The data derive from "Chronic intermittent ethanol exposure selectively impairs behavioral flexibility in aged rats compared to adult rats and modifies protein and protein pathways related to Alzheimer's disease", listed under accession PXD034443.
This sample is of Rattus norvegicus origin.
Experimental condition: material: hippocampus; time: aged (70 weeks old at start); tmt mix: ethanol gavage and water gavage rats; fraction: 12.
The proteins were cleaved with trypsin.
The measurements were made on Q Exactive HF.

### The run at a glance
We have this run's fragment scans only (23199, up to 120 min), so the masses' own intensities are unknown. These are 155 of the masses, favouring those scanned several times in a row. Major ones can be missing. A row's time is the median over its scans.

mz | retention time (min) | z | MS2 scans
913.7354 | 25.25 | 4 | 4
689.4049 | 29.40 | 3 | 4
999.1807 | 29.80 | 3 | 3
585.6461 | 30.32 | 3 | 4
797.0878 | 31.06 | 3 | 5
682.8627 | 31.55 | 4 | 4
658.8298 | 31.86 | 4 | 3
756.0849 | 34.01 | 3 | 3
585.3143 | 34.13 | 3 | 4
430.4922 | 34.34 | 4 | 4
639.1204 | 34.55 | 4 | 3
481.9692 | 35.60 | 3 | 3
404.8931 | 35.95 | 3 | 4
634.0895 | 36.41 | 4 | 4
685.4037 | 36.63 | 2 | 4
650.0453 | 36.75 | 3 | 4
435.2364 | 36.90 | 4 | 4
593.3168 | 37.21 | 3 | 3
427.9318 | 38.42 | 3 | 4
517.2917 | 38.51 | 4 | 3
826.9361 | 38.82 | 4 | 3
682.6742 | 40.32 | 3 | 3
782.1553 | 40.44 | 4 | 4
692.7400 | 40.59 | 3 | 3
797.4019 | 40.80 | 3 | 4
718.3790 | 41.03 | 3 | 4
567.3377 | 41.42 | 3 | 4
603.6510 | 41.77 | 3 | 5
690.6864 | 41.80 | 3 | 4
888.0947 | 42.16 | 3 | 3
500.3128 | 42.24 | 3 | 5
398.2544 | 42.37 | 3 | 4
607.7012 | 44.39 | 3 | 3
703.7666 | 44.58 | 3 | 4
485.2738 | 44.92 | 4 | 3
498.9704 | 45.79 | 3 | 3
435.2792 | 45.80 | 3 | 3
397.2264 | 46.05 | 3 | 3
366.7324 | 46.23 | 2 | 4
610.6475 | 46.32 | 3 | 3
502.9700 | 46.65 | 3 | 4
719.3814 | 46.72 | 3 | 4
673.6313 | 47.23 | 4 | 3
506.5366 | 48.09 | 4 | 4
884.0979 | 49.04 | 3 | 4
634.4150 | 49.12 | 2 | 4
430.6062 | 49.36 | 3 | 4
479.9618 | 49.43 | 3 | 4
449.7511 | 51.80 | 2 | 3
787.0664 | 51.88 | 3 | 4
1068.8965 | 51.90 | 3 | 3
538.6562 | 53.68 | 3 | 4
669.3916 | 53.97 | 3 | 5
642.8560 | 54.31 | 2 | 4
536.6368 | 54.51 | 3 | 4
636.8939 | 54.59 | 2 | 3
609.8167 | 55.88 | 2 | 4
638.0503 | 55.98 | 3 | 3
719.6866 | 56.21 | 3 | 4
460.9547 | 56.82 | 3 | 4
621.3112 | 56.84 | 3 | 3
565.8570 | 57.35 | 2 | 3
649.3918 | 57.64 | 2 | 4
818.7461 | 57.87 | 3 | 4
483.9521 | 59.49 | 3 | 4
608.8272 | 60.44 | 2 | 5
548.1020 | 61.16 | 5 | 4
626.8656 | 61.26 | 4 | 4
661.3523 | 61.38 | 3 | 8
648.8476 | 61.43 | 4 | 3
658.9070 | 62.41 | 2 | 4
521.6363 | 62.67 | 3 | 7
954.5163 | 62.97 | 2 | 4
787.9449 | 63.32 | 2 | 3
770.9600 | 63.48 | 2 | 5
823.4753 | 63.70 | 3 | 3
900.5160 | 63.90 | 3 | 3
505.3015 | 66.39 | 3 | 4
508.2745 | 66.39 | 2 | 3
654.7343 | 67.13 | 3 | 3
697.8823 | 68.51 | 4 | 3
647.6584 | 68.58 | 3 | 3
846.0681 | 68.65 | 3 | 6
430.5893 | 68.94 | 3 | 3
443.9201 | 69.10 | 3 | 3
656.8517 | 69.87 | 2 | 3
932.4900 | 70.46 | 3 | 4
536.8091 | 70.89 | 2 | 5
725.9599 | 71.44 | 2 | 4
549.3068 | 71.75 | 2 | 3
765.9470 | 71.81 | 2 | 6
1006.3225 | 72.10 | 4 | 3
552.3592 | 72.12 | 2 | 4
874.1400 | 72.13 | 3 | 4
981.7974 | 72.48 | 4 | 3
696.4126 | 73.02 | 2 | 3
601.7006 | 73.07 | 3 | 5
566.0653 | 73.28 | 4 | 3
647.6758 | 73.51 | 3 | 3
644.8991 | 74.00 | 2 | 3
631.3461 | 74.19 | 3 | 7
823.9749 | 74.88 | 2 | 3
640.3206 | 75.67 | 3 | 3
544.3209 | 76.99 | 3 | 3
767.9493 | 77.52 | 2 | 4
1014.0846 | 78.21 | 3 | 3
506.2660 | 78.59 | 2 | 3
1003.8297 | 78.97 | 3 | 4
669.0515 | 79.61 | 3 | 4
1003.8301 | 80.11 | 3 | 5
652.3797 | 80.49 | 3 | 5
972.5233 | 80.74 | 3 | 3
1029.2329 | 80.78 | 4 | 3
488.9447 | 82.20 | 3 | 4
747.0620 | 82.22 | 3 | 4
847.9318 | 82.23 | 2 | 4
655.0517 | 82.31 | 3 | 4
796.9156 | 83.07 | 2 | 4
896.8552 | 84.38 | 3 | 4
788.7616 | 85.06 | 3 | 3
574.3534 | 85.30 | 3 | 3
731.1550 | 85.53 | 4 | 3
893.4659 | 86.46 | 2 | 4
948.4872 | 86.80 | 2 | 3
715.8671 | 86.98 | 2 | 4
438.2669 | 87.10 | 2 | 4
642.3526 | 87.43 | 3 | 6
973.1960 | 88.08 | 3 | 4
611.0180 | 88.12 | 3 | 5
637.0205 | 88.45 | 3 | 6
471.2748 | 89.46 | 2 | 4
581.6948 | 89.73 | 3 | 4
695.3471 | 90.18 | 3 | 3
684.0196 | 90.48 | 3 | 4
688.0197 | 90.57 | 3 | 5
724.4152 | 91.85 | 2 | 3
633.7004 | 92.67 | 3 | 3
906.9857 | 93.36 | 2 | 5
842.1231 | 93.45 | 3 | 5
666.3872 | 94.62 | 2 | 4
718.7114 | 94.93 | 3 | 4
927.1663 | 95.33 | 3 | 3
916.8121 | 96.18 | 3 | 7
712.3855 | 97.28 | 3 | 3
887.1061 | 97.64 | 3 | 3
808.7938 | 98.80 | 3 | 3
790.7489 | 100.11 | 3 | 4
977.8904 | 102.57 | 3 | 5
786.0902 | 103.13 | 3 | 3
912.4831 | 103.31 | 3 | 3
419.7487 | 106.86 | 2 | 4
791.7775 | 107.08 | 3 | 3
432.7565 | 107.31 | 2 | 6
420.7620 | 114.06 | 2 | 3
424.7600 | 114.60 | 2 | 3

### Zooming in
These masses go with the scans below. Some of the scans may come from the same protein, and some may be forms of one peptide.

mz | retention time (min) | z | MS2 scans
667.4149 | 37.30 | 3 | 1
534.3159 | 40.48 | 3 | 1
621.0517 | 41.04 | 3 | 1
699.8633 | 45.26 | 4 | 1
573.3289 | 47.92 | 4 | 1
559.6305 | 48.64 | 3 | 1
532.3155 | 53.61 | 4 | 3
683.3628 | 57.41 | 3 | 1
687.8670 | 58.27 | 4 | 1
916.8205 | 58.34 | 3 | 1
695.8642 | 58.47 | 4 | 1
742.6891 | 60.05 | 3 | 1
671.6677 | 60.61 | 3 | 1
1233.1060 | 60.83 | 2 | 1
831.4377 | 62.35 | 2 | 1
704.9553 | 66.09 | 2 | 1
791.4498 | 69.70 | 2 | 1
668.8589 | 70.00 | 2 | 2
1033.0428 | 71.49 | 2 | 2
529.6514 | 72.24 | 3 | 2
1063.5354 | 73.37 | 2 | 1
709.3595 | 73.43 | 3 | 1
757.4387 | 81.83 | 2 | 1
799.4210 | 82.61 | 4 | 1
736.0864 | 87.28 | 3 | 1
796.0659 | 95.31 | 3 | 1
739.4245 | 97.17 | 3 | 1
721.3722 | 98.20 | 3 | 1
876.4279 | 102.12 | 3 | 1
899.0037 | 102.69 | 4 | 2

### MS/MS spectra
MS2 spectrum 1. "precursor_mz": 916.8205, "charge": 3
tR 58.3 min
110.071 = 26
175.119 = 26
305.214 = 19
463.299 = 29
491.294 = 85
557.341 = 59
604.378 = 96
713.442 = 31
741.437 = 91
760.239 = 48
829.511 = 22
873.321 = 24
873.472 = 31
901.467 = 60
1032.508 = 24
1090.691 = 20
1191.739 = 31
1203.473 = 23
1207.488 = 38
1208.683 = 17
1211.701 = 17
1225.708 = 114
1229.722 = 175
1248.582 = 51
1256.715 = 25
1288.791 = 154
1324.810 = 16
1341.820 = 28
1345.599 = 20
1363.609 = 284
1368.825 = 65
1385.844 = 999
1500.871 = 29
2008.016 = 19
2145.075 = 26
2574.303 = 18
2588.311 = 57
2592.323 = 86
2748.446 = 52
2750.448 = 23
Possible peptides:
1) (tmtpro)-WLHC(cam)MTDDPPTTK(tmtpro)PLTAR (0.99)
From: NADH dehydrogenase [ubiquinone] 1 alpha subcomplex subunit 12 (Ndufa12, F1LXA0)
Peak assignments: 110.071: imm H | 175.119: y1 | 305.214: cleaved tag | 463.299: a1 | 491.294: b1 | 557.341: y5 | 604.378: b2 | 713.442: a3 | 741.437: b3 | 829.511: int PPTTK(tmtpro) | 873.472: a4 | 901.467: b4 | 1032.508: b5 | 1090.691: y7 | 1191.739: y8 | 1248.582: b7 | 1288.791: y9 | 1345.599: b8-18 | 1363.609: b8 | 1368.825: y10-17 | 1385.844: y10 | 1500.871: y11 | 2008.016: y15 | 2145.075: y16 | 2748.446: p

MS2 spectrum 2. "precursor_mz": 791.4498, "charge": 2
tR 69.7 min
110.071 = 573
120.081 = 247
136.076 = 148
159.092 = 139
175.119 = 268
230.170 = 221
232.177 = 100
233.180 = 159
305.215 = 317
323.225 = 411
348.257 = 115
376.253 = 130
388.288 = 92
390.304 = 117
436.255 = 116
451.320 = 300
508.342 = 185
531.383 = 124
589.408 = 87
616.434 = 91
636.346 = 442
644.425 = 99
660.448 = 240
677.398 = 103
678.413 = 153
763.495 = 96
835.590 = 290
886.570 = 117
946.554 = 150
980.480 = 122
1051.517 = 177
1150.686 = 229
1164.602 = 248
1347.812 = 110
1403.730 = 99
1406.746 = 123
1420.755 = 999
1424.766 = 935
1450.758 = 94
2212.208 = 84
Possible peptides:
1) (tmtpro)-LLAAGTDLYGQR (0.90)
From: Gfo/Idh/MocA-like oxidoreductase domain containing 1 (Gfod1, A0ABK0L8X2)
Peak assignments: 136.076: imm Y | 175.119: y1 | 305.215: cleaved tag | 390.304: a1 | 531.383: b2 | 636.346: y5 | 946.554: b7 | 980.480: y9 | 1051.517: y10 | 1164.602: y11

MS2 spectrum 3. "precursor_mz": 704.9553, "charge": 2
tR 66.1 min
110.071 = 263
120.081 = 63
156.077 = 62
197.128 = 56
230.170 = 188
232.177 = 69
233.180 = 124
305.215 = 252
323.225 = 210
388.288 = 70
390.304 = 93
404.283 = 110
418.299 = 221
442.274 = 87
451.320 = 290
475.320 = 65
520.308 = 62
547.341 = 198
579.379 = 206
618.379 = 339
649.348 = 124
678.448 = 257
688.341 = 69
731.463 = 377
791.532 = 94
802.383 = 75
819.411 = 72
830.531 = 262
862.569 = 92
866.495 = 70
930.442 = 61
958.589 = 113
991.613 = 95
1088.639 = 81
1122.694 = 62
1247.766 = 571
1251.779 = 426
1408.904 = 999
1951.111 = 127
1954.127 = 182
Possible peptides:
1) (tmtpro)-LEAIVQK(tmtpro) (0.99)
From: NADP-dependent malic enzyme (Me1, P13697)
Peak assignments: 305.215: cleaved tag | 390.304: a1 | 418.299: b1 | 451.320: y1 | 547.341: b2 | 579.379: y2 | 618.379: b3 | 678.448: y3 | 731.463: b4 | 791.532: y4 | 830.531: b5 | 862.569: y5 | 958.589: b6 | 991.613: y6 | 1408.904: p

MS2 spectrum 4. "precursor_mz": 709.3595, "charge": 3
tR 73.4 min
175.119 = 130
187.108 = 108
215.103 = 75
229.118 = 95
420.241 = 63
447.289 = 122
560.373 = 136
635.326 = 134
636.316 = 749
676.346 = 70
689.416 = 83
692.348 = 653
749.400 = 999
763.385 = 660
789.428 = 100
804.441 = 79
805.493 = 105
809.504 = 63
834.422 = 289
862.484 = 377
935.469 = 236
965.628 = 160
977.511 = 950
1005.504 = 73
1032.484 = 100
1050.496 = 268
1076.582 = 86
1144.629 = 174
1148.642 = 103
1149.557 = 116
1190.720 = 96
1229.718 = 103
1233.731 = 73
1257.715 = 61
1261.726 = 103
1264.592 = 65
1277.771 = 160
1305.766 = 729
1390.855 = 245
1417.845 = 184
Possible peptides:
1) (tmtpro)-SEDLLDVDTAAGGFQQR (0.99)
From: F-box only protein 3 (Fbxo3, D4ABP9)
Peak assignments: 175.119: y1 | 187.108: int DV-28 | 215.103: int DV | 229.118: int DL | 635.326: y5 | 636.316: b3 | 692.348: y6 | 749.400: b4 | 763.385: y7 | 834.422: y8 | 862.484: b5 | 935.469: y9 | 977.511: b6 | 1032.484: y10-18 | 1050.496: y10 | 1076.582: b7 | 1149.557: y11 | 1264.592: y12

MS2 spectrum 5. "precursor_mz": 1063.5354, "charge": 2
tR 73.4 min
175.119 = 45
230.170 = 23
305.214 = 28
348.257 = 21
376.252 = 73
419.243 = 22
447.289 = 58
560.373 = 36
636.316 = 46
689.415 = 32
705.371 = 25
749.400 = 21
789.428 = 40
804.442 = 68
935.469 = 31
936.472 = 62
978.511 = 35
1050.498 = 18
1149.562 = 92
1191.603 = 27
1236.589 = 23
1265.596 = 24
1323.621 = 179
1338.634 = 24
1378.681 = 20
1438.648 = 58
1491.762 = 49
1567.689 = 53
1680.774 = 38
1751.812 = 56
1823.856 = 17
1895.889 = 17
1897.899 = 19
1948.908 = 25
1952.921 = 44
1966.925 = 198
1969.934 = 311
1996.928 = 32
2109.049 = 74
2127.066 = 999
Same neutral mass as scan 4, at another charge and at about the same time. Recurring here: that scan's b3, b4, y1, y9, y10 and y11.
Possible peptides:
1) (tmtpro)-SEDLLDVDTAAGGFQQR (0.90)
From: F-box only protein 3 (Fbxo3, D4ABP9)
Peak assignments: 175.119: y1 | 305.214: cleaved tag | 636.316: b3 | 749.400: b4 | 935.469: y9 | 1050.498: y10 | 1149.562: y11 | 1191.603: b8 | 1491.762: b12

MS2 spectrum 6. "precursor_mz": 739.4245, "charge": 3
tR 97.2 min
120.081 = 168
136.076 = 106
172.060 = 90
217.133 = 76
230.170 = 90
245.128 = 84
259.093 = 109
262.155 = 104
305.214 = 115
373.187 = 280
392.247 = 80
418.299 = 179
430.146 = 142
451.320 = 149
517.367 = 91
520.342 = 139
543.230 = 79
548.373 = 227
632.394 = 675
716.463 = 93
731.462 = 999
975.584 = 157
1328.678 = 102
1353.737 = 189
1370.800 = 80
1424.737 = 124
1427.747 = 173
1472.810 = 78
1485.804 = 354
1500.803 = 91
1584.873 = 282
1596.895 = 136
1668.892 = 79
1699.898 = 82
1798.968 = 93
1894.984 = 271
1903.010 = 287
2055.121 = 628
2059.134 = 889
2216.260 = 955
Possible peptides:
1) (tmtpro)-LVDVPFQVEFPAPK(tmtpro) + a sodium ion in place of a proton (+21.982 Da) (site open) (0.90)
From: Amyloid beta precursor protein binding family B member 1 (Apbb1, P46933)
Peak assignments: 120.081: imm F | 217.133: int PF-28 | 245.128: int PF | 305.214: cleaved tag | 373.187: int PFQ | 418.299: b1 | 451.320: y1 | 517.367: b2 | 548.373: y2 | 632.394: b3 | 716.463: y4 | 731.462: b4 | 975.584: b6 | 1353.737: b9 | 1472.810: a10 | 1485.804: y10 | 1500.803: b10 | 1584.873: y11 | 1668.892: b12 | 1699.898: y12 | 1798.968: y13 | 2216.260: p

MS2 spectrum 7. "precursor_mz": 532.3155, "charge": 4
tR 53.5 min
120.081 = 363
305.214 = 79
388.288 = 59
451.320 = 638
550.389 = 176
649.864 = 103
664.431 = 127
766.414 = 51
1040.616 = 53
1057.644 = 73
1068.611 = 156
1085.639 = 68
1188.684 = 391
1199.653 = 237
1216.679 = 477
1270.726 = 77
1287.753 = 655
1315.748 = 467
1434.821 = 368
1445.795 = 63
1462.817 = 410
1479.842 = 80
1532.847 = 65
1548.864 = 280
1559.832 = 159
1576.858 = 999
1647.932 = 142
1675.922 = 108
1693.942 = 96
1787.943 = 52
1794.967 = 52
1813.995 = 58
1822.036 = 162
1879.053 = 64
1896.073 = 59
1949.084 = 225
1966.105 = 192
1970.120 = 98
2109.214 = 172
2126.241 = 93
Possible peptides:
1) (tmtpro)-REERPLMVFNVK(tmtpro) (0.99)
From: Family with sequence similarity 171, member A2 (Fam171a2, D3ZT47)
Peak assignments: 120.081: imm F | 305.214: cleaved tag | 451.320: y1 | 550.389: y2 | 649.864: b8-17^2 | 664.431: y3 | 1057.644: a6 | 1068.611: b6-17 | 1085.639: b6 | 1188.684: a7 | 1199.653: b7-17 | 1216.679: b7 | 1287.753: a8 | 1315.748: b8 | 1434.821: a9 | 1445.795: b9-17 | 1462.817: b9 | 1548.864: a10 | 1559.832: b10-17 | 1576.858: b10 | 1647.932: y11-18 | 1675.922: b11 | 2126.241: p

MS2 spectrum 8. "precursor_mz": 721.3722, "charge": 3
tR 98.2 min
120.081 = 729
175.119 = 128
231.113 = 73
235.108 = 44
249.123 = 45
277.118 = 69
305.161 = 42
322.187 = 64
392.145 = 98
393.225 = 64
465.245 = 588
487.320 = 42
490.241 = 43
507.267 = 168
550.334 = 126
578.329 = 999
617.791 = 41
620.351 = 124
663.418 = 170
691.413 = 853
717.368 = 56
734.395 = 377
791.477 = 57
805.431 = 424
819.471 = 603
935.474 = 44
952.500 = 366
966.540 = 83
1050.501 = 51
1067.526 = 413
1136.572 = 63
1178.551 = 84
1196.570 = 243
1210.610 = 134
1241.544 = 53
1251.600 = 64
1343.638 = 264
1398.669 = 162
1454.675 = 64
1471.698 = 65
Possible peptides:
1) (tmtpro)-C(cam)LIQFEDFANLNAFR (0.99)
From: NADP-dependent malic enzyme (Me1, P13697)
Peak assignments: 120.081: imm F | 175.119: y1 | 249.123: int FE-28 | 277.118: int FE | 305.161: y2-17 | 322.187: y2 | 392.145: int FED | 393.225: y3 | 465.245: b1 | 490.241: y4-17 | 507.267: y4 | 550.334: a2 | 578.329: b2 | 620.351: y5 | 663.418: a3 | 691.413: b3 | 717.368: y6-17 | 734.395: y6 | 791.477: a4 | 805.431: y7 | 819.471: b4 | 935.474: y8-17 | 952.500: y8 | 966.540: b5 | 1050.501: y9-17 | 1067.526: y9 | 1178.551: y10-18 | 1196.570: y10 | 1210.610: b7 | 1343.638: y11 | 1454.675: y12-17 | 1471.698: y12

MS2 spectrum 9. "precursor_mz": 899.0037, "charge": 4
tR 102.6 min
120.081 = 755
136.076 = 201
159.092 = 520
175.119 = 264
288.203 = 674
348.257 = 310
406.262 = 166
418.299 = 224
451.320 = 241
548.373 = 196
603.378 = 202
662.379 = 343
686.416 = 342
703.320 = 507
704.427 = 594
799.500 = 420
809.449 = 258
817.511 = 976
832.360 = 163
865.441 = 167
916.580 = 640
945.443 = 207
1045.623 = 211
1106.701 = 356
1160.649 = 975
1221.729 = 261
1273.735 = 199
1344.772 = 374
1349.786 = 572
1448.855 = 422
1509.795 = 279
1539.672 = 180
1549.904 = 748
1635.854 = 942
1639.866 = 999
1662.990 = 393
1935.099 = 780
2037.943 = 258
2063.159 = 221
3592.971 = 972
Possible peptides:
1) (tmtpro)-LGQTLVEDIAWQGSQLTVQDLAAFRPK(tmtpro) (0.99)
From: Glutathione hydrolase 5 proenzyme (Ggt5, Q9QWE9)
Peak assignments: 120.081: imm F | 159.092: imm W | 418.299: b1 | 451.320: y1 | 548.373: y2 | 603.378: b3 | 686.416: b4-18 | 704.427: b4 | 799.500: b5-18 | 817.511: b5 | 916.580: b6 | 1045.623: b7 | 1106.701: y7 | 1160.649: b8 | 1221.729: y8 | 1273.735: b9 | 1344.772: b10 | 1349.786: y9 | 1448.855: y10 | 1549.904: y11 | 1662.990: y12 | 1935.099: y15 | 2063.159: y16

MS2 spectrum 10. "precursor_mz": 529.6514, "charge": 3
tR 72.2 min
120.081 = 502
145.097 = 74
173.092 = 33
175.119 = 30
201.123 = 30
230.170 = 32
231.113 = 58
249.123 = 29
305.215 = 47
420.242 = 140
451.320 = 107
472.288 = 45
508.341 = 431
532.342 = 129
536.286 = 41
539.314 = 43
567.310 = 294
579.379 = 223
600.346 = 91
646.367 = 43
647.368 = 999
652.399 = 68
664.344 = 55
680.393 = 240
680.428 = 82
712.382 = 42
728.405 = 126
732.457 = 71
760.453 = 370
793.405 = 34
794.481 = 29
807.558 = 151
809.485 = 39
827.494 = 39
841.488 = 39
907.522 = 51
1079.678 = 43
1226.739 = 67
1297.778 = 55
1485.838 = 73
Possible peptides:
1) (tmtpro)-VQDIFTAGK(tmtpro) (0.99)
From: Large neutral amino acids transporter small subunit 2 (Slc7a8, Q9WVR6)
Peak assignments: 120.081: imm F | 145.097: int TA-28 | 173.092: int TA | 231.113: int FT-18 | 249.123: int FT | 305.215: cleaved tag | 451.320: y1 | 508.341: y2 | 532.342: b2 | 579.379: y3 | 647.368: b3 | 680.428: y4 | 732.457: a4 | 760.453: b4 | 809.485: y5-18 | 827.494: y5 | 907.522: b5

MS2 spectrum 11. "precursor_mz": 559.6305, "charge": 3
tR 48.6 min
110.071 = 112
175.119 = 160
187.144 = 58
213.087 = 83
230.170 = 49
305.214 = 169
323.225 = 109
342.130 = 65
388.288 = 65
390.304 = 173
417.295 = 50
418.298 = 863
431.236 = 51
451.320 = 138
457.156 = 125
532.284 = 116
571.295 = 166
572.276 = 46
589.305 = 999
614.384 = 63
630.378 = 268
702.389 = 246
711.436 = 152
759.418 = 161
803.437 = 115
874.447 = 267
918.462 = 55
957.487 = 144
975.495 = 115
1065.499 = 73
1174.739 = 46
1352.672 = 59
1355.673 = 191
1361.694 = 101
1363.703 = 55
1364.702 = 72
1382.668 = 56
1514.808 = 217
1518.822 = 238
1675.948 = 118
Possible peptides:
1) (tmtpro)-IPDEDTIGTQQR (0.99)
From: R3H domain containing 1 (R3hdm1, F1LNT3)
Peak assignments: 175.119: y1 | 213.087: int PD | 305.214: cleaved tag | 342.130: int PDE | 390.304: a1 | 418.298: b1 | 431.236: y3 | 457.156: int PDED | 532.284: y4 | 571.295: y5-18 | 572.276: y5-17 | 589.305: y5 | 630.378: b3 | 702.389: y6 | 759.418: b4 | 803.437: y7 | 874.447: b5 | 918.462: y8 | 957.487: b6-18 | 975.495: b6

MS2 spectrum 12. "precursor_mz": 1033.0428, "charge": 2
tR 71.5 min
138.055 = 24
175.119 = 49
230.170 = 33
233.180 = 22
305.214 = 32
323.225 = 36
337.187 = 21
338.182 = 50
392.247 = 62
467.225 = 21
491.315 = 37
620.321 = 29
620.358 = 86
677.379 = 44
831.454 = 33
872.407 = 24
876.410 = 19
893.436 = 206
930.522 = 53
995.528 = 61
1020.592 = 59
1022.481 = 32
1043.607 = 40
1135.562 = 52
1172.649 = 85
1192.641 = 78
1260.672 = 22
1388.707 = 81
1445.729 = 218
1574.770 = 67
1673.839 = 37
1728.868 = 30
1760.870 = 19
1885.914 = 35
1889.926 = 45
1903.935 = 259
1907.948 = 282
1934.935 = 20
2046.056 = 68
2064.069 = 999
Possible peptides:
1) (tmtpro)-SVEGPGVLEPSLEEYR (0.99)
From: Family with sequence similarity 171, member A2 (Fam171a2, D3ZT47)
Peak assignments: 175.119: y1 | 305.214: cleaved tag | 338.182: y2 | 392.247: b1 | 467.225: y3 | 491.315: b2 | 620.358: b3 | 677.379: b4 | 831.454: b6 | 876.410: y7-17 | 893.436: y7 | 930.522: b7 | 1022.481: y8 | 1043.607: b8 | 1135.562: y9 | 1172.649: b9 | 1388.707: y12 | 1445.729: y13 | 1574.770: y14 | 1673.839: y15

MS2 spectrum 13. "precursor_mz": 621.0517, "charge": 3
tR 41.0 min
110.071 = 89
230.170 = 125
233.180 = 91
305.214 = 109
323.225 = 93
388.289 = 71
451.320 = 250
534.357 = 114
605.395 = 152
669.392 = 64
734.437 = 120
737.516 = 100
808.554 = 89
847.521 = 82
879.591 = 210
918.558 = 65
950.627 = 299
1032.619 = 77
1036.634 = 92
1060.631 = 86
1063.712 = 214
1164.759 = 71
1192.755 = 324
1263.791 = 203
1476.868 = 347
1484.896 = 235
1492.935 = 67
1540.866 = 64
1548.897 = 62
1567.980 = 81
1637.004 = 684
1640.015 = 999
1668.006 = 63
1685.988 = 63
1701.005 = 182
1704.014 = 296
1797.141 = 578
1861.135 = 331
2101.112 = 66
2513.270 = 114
Possible peptides:
1) (tmtpro)-K(tmtpro)AAALEAM(ox)K(tmtpro) (0.99)
From: Stress-induced-phosphoprotein 1 (Stip1, O35814)
Peak assignments: 305.214: cleaved tag | 451.320: y1 | 534.357: y2-64 | 605.395: y3-64 | 669.392: y3 | 734.437: y4-64 | 737.516: b1 | 808.554: b2 | 847.521: y5-64 | 879.591: b3 | 918.558: y6-64 | 950.627: b4 | 1060.631: y8-64 | 1063.712: b5 | 1164.759: a6 | 1192.755: b6 | 1263.791: b7 | 1861.135: p

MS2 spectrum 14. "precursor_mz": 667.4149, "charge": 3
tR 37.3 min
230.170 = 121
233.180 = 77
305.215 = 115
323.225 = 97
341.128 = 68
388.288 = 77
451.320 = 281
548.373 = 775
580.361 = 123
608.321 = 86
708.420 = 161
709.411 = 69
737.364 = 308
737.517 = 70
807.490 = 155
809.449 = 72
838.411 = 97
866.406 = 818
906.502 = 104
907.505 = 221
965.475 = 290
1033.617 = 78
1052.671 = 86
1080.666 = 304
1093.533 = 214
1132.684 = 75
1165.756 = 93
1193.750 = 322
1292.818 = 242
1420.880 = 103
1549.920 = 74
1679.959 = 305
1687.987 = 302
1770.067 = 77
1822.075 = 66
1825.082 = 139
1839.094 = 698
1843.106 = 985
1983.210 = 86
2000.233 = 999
Possible peptides:
1) (tmtpro)-K(tmtpro)QSQLVQEK(tmtpro) (0.99)
From: Taxilin alpha (Txlna, B2GV14)
Peak assignments: 305.215: cleaved tag | 451.320: y1 | 580.361: y2 | 708.420: y3 | 737.517: b1 | 807.490: y4 | 1052.671: a4 | 1080.666: b4 | 1165.756: a5 | 1193.750: b5 | 1292.818: b6 | 1420.880: b7 | 1549.920: b8 | 2000.233: p

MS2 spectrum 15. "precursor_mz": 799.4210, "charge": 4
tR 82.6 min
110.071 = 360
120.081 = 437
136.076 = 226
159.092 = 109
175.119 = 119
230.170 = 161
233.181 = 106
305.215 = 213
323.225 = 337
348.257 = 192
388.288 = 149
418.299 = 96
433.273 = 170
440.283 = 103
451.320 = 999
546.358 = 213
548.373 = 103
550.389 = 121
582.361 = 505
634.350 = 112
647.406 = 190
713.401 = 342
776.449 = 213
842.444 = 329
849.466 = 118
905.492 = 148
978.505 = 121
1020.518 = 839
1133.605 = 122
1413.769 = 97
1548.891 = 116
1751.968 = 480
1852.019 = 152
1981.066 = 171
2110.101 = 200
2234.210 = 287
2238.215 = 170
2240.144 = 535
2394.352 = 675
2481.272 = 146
Possible peptides:
1) (tmtpro)-QITEEDLEGK(tmtpro)TEEEIEMMK(tmtpro) (0.99)
From: U4/U6.U5 small nuclear ribonucleoprotein 27 kDa protein (Snrnp27, A6IAY9)
Peak assignments: 305.215: cleaved tag | 433.273: b1 | 451.320: y1 | 546.358: b2 | 582.361: y2 | 647.406: b3 | 713.401: y3 | 776.449: b4 | 842.444: y4 | 905.492: b5 | 1020.518: b6 | 1133.605: b7 | 1751.968: b10 | 2240.144: b14

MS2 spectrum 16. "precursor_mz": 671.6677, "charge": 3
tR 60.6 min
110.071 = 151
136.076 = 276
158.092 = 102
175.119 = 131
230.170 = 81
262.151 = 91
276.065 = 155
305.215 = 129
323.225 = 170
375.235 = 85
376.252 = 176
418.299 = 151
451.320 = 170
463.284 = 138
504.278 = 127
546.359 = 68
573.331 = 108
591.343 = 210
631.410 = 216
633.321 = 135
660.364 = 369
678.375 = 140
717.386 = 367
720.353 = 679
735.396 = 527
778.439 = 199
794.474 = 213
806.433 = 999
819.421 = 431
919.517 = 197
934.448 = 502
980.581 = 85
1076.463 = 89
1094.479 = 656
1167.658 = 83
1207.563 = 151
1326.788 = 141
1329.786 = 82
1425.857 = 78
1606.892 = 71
Possible peptides:
1) (tmtpro)-ASQSGALC(cam)DVSEELSR (0.99)
From: Taxilin alpha (Txlna, B2GV14)
Peak assignments: 158.092: y1-17 | 175.119: y1 | 262.151: y2 | 276.065: int C(cam)D | 305.215: cleaved tag | 375.235: y3 | 376.252: b1 | 463.284: b2 | 504.278: y4 | 573.331: b3-18 | 591.343: b3 | 633.321: y5 | 660.364: b4-18 | 678.375: b4 | 717.386: b5-18 | 720.353: y6 | 735.396: b5 | 778.439: a6 | 806.433: b6 | 819.421: y7 | 919.517: b7 | 934.448: y8 | 1076.463: y9-18 | 1094.479: y9 | 1207.563: y10

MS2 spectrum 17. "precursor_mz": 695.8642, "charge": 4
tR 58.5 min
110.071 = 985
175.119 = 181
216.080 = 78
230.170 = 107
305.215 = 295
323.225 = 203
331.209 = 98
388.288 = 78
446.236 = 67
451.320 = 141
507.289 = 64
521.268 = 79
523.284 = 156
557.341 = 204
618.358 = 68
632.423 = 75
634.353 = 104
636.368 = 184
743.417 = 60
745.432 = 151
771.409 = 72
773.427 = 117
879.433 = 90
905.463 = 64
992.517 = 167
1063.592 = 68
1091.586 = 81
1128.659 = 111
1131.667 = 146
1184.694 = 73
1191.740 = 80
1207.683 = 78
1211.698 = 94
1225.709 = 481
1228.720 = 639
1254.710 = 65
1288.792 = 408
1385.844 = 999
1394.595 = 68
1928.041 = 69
Possible peptides:
1) (tmtpro)-W(diox)LHC(cam)MTDDPPTTK(tmtpro)PLTAR (0.40)
2) something else (0.60)
From: NADH dehydrogenase [ubiquinone] 1 alpha subcomplex subunit 12 (Ndufa12, F1LXA0), if the peptide is right
Peak assignments: 110.071: imm H | 175.119: y1 | 305.215: cleaved tag | 523.284: b1 | 557.341: y5 | 618.358: b2-18 | 636.368: b2 | 745.432: a3 | 773.427: b3 | 1191.740: y8 | 1288.792: y9 | 1385.844: y10

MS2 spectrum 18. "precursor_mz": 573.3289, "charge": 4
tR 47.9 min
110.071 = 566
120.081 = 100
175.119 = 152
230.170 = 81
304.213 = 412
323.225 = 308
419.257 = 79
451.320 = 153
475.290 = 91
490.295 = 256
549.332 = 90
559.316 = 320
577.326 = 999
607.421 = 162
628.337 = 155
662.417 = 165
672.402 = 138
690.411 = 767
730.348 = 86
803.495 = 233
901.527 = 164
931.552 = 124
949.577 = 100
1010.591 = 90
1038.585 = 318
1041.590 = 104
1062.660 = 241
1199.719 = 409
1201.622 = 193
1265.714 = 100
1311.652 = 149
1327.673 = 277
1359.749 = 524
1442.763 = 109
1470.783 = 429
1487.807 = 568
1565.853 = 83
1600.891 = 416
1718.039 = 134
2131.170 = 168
Possible peptides:
1) (tmtpro)-GGASIIQC(cam)HILNDK(tmtpro)R (0.99)
From: WD repeat-containing protein 48 (Wdr48, A6I3Y0)
Peak assignments: 110.071: imm H | 175.119: y1 | 304.213: y2^2 | 419.257: b2 | 475.290: y5^2 | 490.295: b3 | 549.332: a4 | 559.316: b4-18 | 577.326: b4 | 607.421: y2 | 662.417: a5 | 672.402: b5-18 | 690.411: b5 | 803.495: b6 | 931.552: b7 | 949.577: y5 | 1062.660: y6 | 1199.719: y7 | 1359.749: y8 | 1470.783: y9-17 | 1487.807: y9 | 1600.891: y10

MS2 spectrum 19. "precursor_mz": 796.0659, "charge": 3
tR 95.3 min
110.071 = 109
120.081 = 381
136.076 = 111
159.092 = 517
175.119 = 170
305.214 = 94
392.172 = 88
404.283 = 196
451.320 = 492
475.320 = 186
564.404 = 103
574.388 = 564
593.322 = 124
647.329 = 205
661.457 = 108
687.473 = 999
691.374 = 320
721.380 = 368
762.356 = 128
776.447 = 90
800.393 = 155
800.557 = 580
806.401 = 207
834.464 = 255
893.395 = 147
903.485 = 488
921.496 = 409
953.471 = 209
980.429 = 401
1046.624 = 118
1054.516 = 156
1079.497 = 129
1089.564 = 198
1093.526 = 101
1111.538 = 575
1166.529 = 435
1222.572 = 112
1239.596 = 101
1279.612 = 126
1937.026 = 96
Possible peptides:
1) (tmtpro)-SSNQLSWLSVSMDAALGC(cam)R (0.99)
From: E3 ubiquitin-protein ligase HUWE1 (Huwe1, P51593)
Peak assignments: 159.092: imm W | 175.119: y1 | 305.214: cleaved tag | 392.172: y3 | 593.322: b3 | 647.329: y6 | 721.380: b4 | 762.356: y7 | 834.464: b5 | 893.395: y8 | 903.485: b6-18 | 921.496: b6 | 980.429: y9 | 1079.497: y10 | 1089.564: b7-18 | 1166.529: y11 | 1279.612: y12
Looks chimeric with: (tmtpro)-VAVLLMDTQGTFDSQSTLR/3 at m/z 796.09, with 475.320: b2 | 574.388: b3 | 687.473: b4 | 691.374: y6 | 800.557: b5 | 806.401: y7 | 953.471: y8 | 1046.624: b7 | 1054.516: y9 | 1111.538: y10 | 1239.596: y11

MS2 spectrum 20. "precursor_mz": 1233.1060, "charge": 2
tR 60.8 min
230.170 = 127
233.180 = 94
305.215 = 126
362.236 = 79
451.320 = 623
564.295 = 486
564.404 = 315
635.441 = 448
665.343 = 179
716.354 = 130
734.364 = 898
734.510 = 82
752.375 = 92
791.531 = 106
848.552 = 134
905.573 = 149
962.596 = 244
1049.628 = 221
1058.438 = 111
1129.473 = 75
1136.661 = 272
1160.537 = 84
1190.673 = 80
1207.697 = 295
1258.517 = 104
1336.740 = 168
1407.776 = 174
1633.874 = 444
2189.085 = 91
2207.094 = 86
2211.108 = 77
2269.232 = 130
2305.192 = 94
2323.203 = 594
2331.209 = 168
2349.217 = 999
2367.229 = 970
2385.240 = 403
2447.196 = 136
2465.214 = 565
Possible peptides:
1) (tmtpro)-GSDTS(ph)PEAEASSGGGGVALK(tmtpro) (0.98)
From: Large neutral amino acids transporter small subunit 2 (Slc7a8, Q9WVR6)
Peak assignments: 305.215: cleaved tag | 362.236: b1 | 451.320: y1 | 564.295: b3 | 564.404: y2 | 635.441: y3 | 665.343: b4 | 734.364: b5-98 | 734.510: y4 | 791.531: y5 | 848.552: y6 | 905.573: y7 | 962.596: y8 | 1049.628: y9 | 1058.438: b7 | 1129.473: b8 | 1136.661: y10 | 1160.537: b9-98 | 1190.673: y11-17 | 1207.697: y11 | 1258.517: b9 | 1336.740: y12 | 1407.776: y13 | 1633.874: y15 | 2465.214: p

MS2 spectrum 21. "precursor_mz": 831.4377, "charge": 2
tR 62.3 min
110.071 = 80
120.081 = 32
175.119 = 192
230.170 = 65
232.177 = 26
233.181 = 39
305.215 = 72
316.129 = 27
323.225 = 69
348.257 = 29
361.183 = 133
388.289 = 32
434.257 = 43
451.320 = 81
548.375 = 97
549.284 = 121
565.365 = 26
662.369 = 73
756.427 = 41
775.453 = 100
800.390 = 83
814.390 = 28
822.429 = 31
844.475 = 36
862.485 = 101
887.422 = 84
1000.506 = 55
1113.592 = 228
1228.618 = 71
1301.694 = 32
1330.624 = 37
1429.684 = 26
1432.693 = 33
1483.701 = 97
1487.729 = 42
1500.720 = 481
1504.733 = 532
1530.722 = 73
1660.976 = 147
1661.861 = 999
Possible peptides:
1) (tmtpro)-EDLLSPVQDADR (0.99)
From: SLIT and NTRK-like family, member 5 (Slitrk5, M0R9U3)
Peak assignments: 175.119: y1 | 305.215: cleaved tag | 361.183: y3 | 434.257: b1 | 549.284: b2 | 662.369: b3 | 775.453: b4 | 800.390: y7 | 822.429: p-18^2 | 844.475: b5-18 | 862.485: b5 | 887.422: y8 | 1000.506: y9 | 1113.592: y10 | 1228.618: y11 | 1301.694: b9 | 1661.861: p

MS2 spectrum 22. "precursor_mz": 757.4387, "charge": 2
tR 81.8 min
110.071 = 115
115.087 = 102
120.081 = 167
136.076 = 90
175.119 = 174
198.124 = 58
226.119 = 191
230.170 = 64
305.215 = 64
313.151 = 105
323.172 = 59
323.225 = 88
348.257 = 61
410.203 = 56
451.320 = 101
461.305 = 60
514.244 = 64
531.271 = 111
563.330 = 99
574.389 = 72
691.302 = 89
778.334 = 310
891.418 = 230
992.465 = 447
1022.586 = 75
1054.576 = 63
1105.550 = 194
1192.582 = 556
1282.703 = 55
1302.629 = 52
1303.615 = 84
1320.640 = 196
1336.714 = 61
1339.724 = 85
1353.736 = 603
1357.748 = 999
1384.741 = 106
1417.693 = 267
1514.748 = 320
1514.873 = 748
Possible peptides:
1) (tmtpro)-GVIFTEAFVAR (0.90)
From: E3 UFM1-protein ligase 1 (Ufl1, B2GV24)
Peak assignments: 120.081: imm F | 175.119: y1 | 305.215: cleaved tag | 461.305: b2 | 563.330: y5 | 574.389: b3 | 1022.586: b7

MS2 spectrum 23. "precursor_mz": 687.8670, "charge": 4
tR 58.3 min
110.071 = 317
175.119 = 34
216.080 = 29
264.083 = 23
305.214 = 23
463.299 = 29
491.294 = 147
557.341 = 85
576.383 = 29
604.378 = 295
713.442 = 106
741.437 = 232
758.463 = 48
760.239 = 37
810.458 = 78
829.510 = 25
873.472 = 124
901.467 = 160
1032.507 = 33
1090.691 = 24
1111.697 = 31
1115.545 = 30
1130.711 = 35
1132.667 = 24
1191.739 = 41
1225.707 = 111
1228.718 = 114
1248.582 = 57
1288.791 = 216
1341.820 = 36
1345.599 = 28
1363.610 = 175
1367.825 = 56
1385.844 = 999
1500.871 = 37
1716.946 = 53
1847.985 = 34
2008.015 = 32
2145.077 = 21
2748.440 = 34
Same neutral mass as scan 1, at another charge and at about the same time. The peaks in common include scan 1's y5, y7, y8, y9, y10, y11, y15 and y16.
Possible peptides:
1) (tmtpro)-WLHC(cam)MTDDPPTTK(tmtpro)PLTAR (0.99)
From: NADH dehydrogenase [ubiquinone] 1 alpha subcomplex subunit 12 (Ndufa12, F1LXA0)
Peak assignments: 110.071: imm H | 175.119: y1 | 305.214: cleaved tag | 463.299: a1 | 491.294: b1 | 557.341: y5 | 576.383: a2 | 604.378: b2 | 713.442: a3 | 741.437: b3 | 829.510: int PPTTK(tmtpro) | 873.472: a4 | 901.467: b4 | 1032.507: b5 | 1090.691: y7 | 1115.545: b6-18 | 1191.739: y8 | 1248.582: b7 | 1288.791: y9 | 1345.599: b8-18 | 1363.610: b8 | 1367.825: y10-18 | 1385.844: y10 | 1500.871: y11 | 1716.946: y13 | 1847.985: y14 | 2008.015: y15 | 2145.077: y16 | 2748.440: p

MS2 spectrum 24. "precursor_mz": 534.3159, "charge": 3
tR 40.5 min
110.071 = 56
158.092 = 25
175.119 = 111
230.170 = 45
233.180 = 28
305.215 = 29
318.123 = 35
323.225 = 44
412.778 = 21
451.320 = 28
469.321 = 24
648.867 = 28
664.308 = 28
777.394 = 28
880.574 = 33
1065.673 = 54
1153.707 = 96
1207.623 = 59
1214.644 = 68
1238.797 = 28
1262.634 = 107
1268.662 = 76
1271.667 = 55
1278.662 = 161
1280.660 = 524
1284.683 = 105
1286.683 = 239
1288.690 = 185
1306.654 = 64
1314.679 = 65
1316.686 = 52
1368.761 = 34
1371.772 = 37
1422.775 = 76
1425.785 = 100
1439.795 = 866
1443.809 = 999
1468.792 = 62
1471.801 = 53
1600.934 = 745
Possible peptides:
1) (tmtpro)-SK(tmtpro)LESLC(cam)R (0.90)
From: Taxilin alpha (Txlna, B2GV14)
Peak assignments: 158.092: y1-17 | 175.119: y1 | 305.215: cleaved tag | 318.123: y2-17 | 412.778: b2^2 | 469.321: b3^2 | 664.308: y5 | 777.394: y6 | 1153.707: b5 | 1600.934: p

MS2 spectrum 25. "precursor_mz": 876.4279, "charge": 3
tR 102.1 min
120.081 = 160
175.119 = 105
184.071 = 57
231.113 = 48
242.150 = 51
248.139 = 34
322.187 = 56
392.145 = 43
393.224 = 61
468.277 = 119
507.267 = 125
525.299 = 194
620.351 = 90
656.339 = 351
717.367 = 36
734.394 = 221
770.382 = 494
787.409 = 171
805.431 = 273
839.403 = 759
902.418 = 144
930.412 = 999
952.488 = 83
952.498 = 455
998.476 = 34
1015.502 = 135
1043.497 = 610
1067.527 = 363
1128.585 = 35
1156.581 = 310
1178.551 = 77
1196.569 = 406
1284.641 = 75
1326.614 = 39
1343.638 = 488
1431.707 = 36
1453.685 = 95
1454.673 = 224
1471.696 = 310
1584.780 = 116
Compared with scan 8, the neutral mass is about 465.17 Da heavier. The peaks in common include that scan's y5, y6, y7, y8, y9, y10, y11 and y12. Shifted by that mass: scan 8's b1 to 930.412 (b5 here), b2 to 1043.497 (b6 here), b3 to 1156.581 (b7 here), b4 to 1284.641 (b8 here), b5 to 1431.707 (b9 here).
Possible peptides:
1) (tmtpro)-YGMNC(cam)LIQFEDFANLNAFR (0.99)
From: NADP-dependent malic enzyme (Me1, P13697)
Peak assignments: 120.081: imm F | 175.119: y1 | 242.150: int IQ | 322.187: y2 | 392.145: int FED | 393.224: y3 | 468.277: b1 | 507.267: y4 | 525.299: b2 | 620.351: y5 | 656.339: b3 | 717.367: y6-17 | 734.394: y6 | 770.382: b4 | 805.431: y7 | 902.418: a5 | 930.412: b5 | 952.498: y8 | 1015.502: a6 | 1043.497: b6 | 1067.527: y9 | 1128.585: a7 | 1156.581: b7 | 1178.551: y10-18 | 1196.569: y10 | 1284.641: b8 | 1326.614: y11-17 | 1343.638: y11 | 1431.707: b9 | 1453.685: y12-18 | 1454.673: y12-17 | 1471.696: y12 | 1584.780: y13

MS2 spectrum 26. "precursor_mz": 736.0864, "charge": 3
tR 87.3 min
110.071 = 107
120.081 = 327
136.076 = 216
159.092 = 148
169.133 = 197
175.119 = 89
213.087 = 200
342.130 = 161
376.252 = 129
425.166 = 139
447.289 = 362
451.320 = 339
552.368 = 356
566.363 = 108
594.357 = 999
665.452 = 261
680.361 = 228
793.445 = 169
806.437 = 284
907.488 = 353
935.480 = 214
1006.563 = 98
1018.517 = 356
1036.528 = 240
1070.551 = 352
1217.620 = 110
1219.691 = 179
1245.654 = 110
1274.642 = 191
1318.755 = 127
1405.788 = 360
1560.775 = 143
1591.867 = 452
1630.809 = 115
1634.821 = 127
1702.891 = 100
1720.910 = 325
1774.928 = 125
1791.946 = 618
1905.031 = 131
Possible peptides:
1) (tmtpro)-VM(ox)EINYFGPVALTK(tmtpro) (0.99)
From: Dehydrogenase/reductase SDR family member 7B (Dhrs7b, Q5RJY4)
Peak assignments: 120.081: imm F | 136.076: imm Y | 451.320: y1 | 552.368: y2 | 665.452: y3 | 680.361: b3 | 793.445: b4 | 907.488: b5 | 1070.551: b6 | 1217.620: b7 | 1274.642: b8

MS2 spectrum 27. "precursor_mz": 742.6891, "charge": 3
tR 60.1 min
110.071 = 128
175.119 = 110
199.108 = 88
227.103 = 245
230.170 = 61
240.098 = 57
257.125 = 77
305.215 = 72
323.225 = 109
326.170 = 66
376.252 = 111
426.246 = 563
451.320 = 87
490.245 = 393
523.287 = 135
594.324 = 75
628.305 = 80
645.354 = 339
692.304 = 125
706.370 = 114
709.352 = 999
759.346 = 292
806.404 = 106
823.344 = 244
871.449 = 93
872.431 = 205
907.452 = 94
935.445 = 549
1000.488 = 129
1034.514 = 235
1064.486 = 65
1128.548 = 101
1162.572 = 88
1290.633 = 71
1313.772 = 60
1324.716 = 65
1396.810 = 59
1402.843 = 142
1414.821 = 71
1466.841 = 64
Possible peptides:
1) (tmtpro)-AM(ox)ADPEVQQIMSDPAM(ox)R (0.99)
From: Stress-induced-phosphoprotein 1 (Stip1, O35814)
Peak assignments: 175.119: y1 | 199.108: int PE-28 | 227.103: int PE | 257.125: int QQ | 305.215: cleaved tag | 326.170: int PEV | 376.252: b1 | 426.246: y4-64 | 490.245: y4 | 523.287: b2 | 594.324: b3 | 628.305: y6-64 | 645.354: b4-64 | 692.304: y6 | 709.352: b4 | 759.346: y7-64 | 806.404: b5 | 823.344: y7 | 871.449: b6-64 | 872.431: y8-64 | 907.452: a6 | 935.445: b6 | 1000.488: y9-64 | 1034.514: b7 | 1064.486: y9 | 1128.548: y10-64 | 1162.572: b8 | 1290.633: b9

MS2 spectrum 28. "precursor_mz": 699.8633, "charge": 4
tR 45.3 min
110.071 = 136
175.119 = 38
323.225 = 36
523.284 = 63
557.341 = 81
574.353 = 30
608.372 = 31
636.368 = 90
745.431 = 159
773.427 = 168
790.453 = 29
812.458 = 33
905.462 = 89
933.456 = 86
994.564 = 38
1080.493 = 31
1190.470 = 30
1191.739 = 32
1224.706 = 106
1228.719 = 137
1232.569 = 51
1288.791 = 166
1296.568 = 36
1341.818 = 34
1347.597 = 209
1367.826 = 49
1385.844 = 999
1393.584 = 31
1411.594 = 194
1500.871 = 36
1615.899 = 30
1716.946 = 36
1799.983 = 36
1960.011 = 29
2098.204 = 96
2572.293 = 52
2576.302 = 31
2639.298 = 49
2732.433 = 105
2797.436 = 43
Relative to scan 1, the neutral mass is about 47.98 Da heavier. The peaks in common include scan 1's y1, y5, y8, y9, y10 and y11. Shifted by that mass: scan 1's b5 to 1080.493, b7 to 1296.568, b8 to 1411.594.
Possible peptides:
1) (tmtpro)-W(diox)LHC(cam)M(ox)TDDPPTTK(tmtpro)PLTAR (0.90)
From: NADH dehydrogenase [ubiquinone] 1 alpha subcomplex subunit 12 (Ndufa12, F1LXA0)
Peak assignments: 110.071: imm H | 175.119: y1 | 523.284: b1 | 557.341: y5 | 608.372: a2 | 636.368: b2 | 745.431: a3 | 773.427: b3 | 905.462: a4 | 933.456: b4 | 1080.493: b5 | 1191.739: y8 | 1232.569: b7-64 | 1288.791: y9 | 1296.568: b7 | 1347.597: b8-64 | 1367.826: y10-18 | 1385.844: y10 | 1393.584: b8-18 | 1411.594: b8 | 1500.871: y11 | 1615.899: y12 | 1716.946: y13 | 1799.983: y14-64 | 1960.011: y15-64

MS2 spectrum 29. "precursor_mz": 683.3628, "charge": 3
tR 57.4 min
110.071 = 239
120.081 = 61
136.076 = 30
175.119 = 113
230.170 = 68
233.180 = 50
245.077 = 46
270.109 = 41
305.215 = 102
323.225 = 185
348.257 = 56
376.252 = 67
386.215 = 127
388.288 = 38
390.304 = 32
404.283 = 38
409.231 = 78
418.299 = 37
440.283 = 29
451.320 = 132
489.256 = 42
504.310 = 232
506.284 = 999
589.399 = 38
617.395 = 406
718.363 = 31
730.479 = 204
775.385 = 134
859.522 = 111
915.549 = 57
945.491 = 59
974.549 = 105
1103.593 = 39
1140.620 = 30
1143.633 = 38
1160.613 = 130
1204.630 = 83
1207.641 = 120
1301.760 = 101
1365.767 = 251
Possible peptides:
1) (tmtpro)-AQLLEDEGLGPDPPHR (0.99)
From: Disabled homolog 2-interacting protein (Dab2ip, Q6P730)
Peak assignments: 110.071: imm H | 175.119: y1 | 245.077: int ED | 270.109: int GPD | 305.215: cleaved tag | 348.257: a1 | 376.252: b1 | 409.231: y3 | 489.256: y4-17 | 504.310: b2 | 506.284: y4 | 589.399: a3 | 617.395: b3 | 718.363: y6 | 730.479: b4 | 775.385: y7 | 859.522: b5 | 945.491: y9 | 974.549: b6 | 1103.593: b7 | 1160.613: b8

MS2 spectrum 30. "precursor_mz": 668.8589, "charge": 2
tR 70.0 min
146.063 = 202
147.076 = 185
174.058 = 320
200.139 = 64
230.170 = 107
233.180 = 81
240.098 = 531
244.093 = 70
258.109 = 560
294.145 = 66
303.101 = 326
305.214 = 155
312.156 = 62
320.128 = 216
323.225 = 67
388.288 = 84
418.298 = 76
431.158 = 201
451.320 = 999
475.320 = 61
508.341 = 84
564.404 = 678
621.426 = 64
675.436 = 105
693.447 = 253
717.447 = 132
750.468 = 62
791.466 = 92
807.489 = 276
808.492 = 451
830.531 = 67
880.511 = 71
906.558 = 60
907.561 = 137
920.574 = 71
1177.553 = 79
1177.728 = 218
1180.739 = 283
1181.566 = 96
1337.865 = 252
Possible peptides:
1) (ac)-MEQVNELK(tmtpro) (0.99)
From: Stress-induced-phosphoprotein 1 (Stip1, O35814)
Peak assignments: 146.063: a1 | 174.058: b1 | 240.098: int EQ-18 | 244.093: int NE | 258.109: int EQ | 303.101: b2 | 305.214: cleaved tag | 431.158: b3 | 451.320: y1 | 564.404: y2 | 675.436: y3-18 | 693.447: y3 | 807.489: y4 | 906.558: y5

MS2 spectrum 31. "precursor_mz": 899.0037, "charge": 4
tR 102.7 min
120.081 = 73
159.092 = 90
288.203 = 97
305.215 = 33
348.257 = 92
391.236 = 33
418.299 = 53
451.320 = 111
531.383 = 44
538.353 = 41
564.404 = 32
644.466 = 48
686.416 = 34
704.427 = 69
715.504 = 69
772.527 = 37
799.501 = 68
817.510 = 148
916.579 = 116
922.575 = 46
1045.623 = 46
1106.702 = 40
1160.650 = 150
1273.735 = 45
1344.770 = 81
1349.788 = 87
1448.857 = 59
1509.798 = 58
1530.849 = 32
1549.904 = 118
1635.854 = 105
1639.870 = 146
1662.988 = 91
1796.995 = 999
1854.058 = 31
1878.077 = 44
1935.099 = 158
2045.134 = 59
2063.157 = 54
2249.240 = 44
The same precursor as scan 9 and at about the same time. The peaks in common include scan 9's y1, y7, y9, y10, y11, y12, y15 and y16.
Possible peptides:
1) (tmtpro)-LGQTLVEDIAWQGSQLTVQDLAAFRPK(tmtpro) (0.99)
From: Glutathione hydrolase 5 proenzyme (Ggt5, Q9QWE9)
Peak assignments: 120.081: imm F | 159.092: imm W | 305.215: cleaved tag | 418.299: b1 | 451.320: y1 | 686.416: b4-18 | 704.427: b4 | 799.501: b5-18 | 817.510: b5 | 916.579: b6 | 922.575: y5 | 1045.623: b7 | 1106.702: y7 | 1160.650: b8 | 1273.735: b9 | 1344.770: b10 | 1349.788: y9 | 1448.857: y10 | 1530.849: b11 | 1549.904: y11 | 1662.988: y12 | 1796.995: p^2 | 1878.077: y14 | 1935.099: y15 | 2045.134: y16-18 | 2063.157: y16 | 2249.240: y17

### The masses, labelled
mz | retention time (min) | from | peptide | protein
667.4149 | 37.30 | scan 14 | (tmtpro)-K(tmtpro)QSQLVQEK(tmtpro) | Txlna
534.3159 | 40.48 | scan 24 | (tmtpro)-SK(tmtpro)LESLC(cam)R | Txlna
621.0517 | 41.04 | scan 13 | (tmtpro)-K(tmtpro)AAALEAM(ox)K(tmtpro) | Stip1
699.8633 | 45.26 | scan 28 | (tmtpro)-W(diox)LHC(cam)M(ox)TDDPPTTK(tmtpro)PLTAR | Ndufa12
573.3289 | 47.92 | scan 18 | (tmtpro)-GGASIIQC(cam)HILNDK(tmtpro)R | Wdr48
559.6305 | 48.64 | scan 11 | (tmtpro)-IPDEDTIGTQQR | R3hdm1
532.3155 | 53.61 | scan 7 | (tmtpro)-REERPLMVFNVK(tmtpro) | Fam171a2
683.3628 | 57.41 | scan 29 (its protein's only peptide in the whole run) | (tmtpro)-AQLLEDEGLGPDPPHR | Dab2ip (rests on one peptide)
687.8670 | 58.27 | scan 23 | (tmtpro)-WLHC(cam)MTDDPPTTK(tmtpro)PLTAR | Ndufa12
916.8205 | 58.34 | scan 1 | (tmtpro)-WLHC(cam)MTDDPPTTK(tmtpro)PLTAR | Ndufa12
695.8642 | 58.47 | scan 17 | (tmtpro)-W(diox)LHC(cam)MTDDPPTTK(tmtpro)PLTAR (only a guess) | Ndufa12, if the peptide is right
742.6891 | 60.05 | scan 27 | (tmtpro)-AM(ox)ADPEVQQIMSDPAM(ox)R | Stip1
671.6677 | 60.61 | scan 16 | (tmtpro)-ASQSGALC(cam)DVSEELSR | Txlna
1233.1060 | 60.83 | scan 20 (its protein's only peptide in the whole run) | (tmtpro)-GSDTS(ph)PEAEASSGGGGVALK(tmtpro) | Slc7a8 (rests on one peptide)
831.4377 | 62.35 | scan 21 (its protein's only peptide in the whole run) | (tmtpro)-EDLLSPVQDADR | Slitrk5 (rests on one peptide)
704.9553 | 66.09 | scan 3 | (tmtpro)-LEAIVQK(tmtpro) | Me1
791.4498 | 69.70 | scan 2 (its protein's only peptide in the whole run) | (tmtpro)-LLAAGTDLYGQR | Gfod1 (rests on one peptide)
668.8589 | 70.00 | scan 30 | (ac)-MEQVNELK(tmtpro) | Stip1
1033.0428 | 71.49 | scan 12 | (tmtpro)-SVEGPGVLEPSLEEYR | Fam171a2
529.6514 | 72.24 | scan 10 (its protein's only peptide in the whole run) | (tmtpro)-VQDIFTAGK(tmtpro) | Slc7a8 (rests on one peptide)
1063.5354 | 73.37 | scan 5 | (tmtpro)-SEDLLDVDTAAGGFQQR | Fbxo3
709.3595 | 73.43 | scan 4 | (tmtpro)-SEDLLDVDTAAGGFQQR | Fbxo3
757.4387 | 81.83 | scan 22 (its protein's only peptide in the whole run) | (tmtpro)-GVIFTEAFVAR | Ufl1 (rests on one peptide)
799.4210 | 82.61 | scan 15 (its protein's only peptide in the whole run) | (tmtpro)-QITEEDLEGK(tmtpro)TEEEIEMMK(tmtpro) | Snrnp27 (rests on one peptide)
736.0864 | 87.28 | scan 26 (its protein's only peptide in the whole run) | (tmtpro)-VM(ox)EINYFGPVALTK(tmtpro) | Dhrs7b (rests on one peptide)
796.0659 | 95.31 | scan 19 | (tmtpro)-SSNQLSWLSVSMDAALGC(cam)R | Huwe1
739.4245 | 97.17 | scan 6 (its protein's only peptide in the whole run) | (tmtpro)-LVDVPFQVEFPAPK(tmtpro), carrying a sodium ion in place of a proton (+21.982 Da) at an undetermined site | Apbb1 (rests on one peptide)
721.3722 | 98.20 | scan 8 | (tmtpro)-C(cam)LIQFEDFANLNAFR | Me1
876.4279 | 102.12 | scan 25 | (tmtpro)-YGMNC(cam)LIQFEDFANLNAFR | Me1
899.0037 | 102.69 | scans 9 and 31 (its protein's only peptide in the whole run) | (tmtpro)-LGQTLVEDIAWQGSQLTVQDLAAFRPK(tmtpro) | Ggt5 (rests on one peptide)

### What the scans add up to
- Scans 3, 8 and 25: 3 peptides of NADP-dependent malic enzyme (Me1, P13697). These scans cover residues 236-254 and 364-370 of its 572 residues.
- Scans 7 and 12: 2 peptides of Family with sequence similarity 171, member A2 (Fam171a2, D3ZT47). These scans cover residues 445-460 and 811-822 of its 822 residues.
- Scans 10 and 20: 2 peptides of Large neutral amino acids transporter small subunit 2 (Slc7a8, Q9WVR6). These scans cover residues 19-38 and 187-195 of its 533 residues.
- Scans 13, 27 and 30: 3 peptides of Stress-induced-phosphoprotein 1 (Stip1, O35814). These scans cover residues 1-8, 434-442 and 489-505 of its 543 residues.
- Scans 14, 16 and 24: 3 peptides of Taxilin alpha (Txlna, B2GV14). These scans cover residues 61-76, 216-224 and 239-246 of its 557 residues.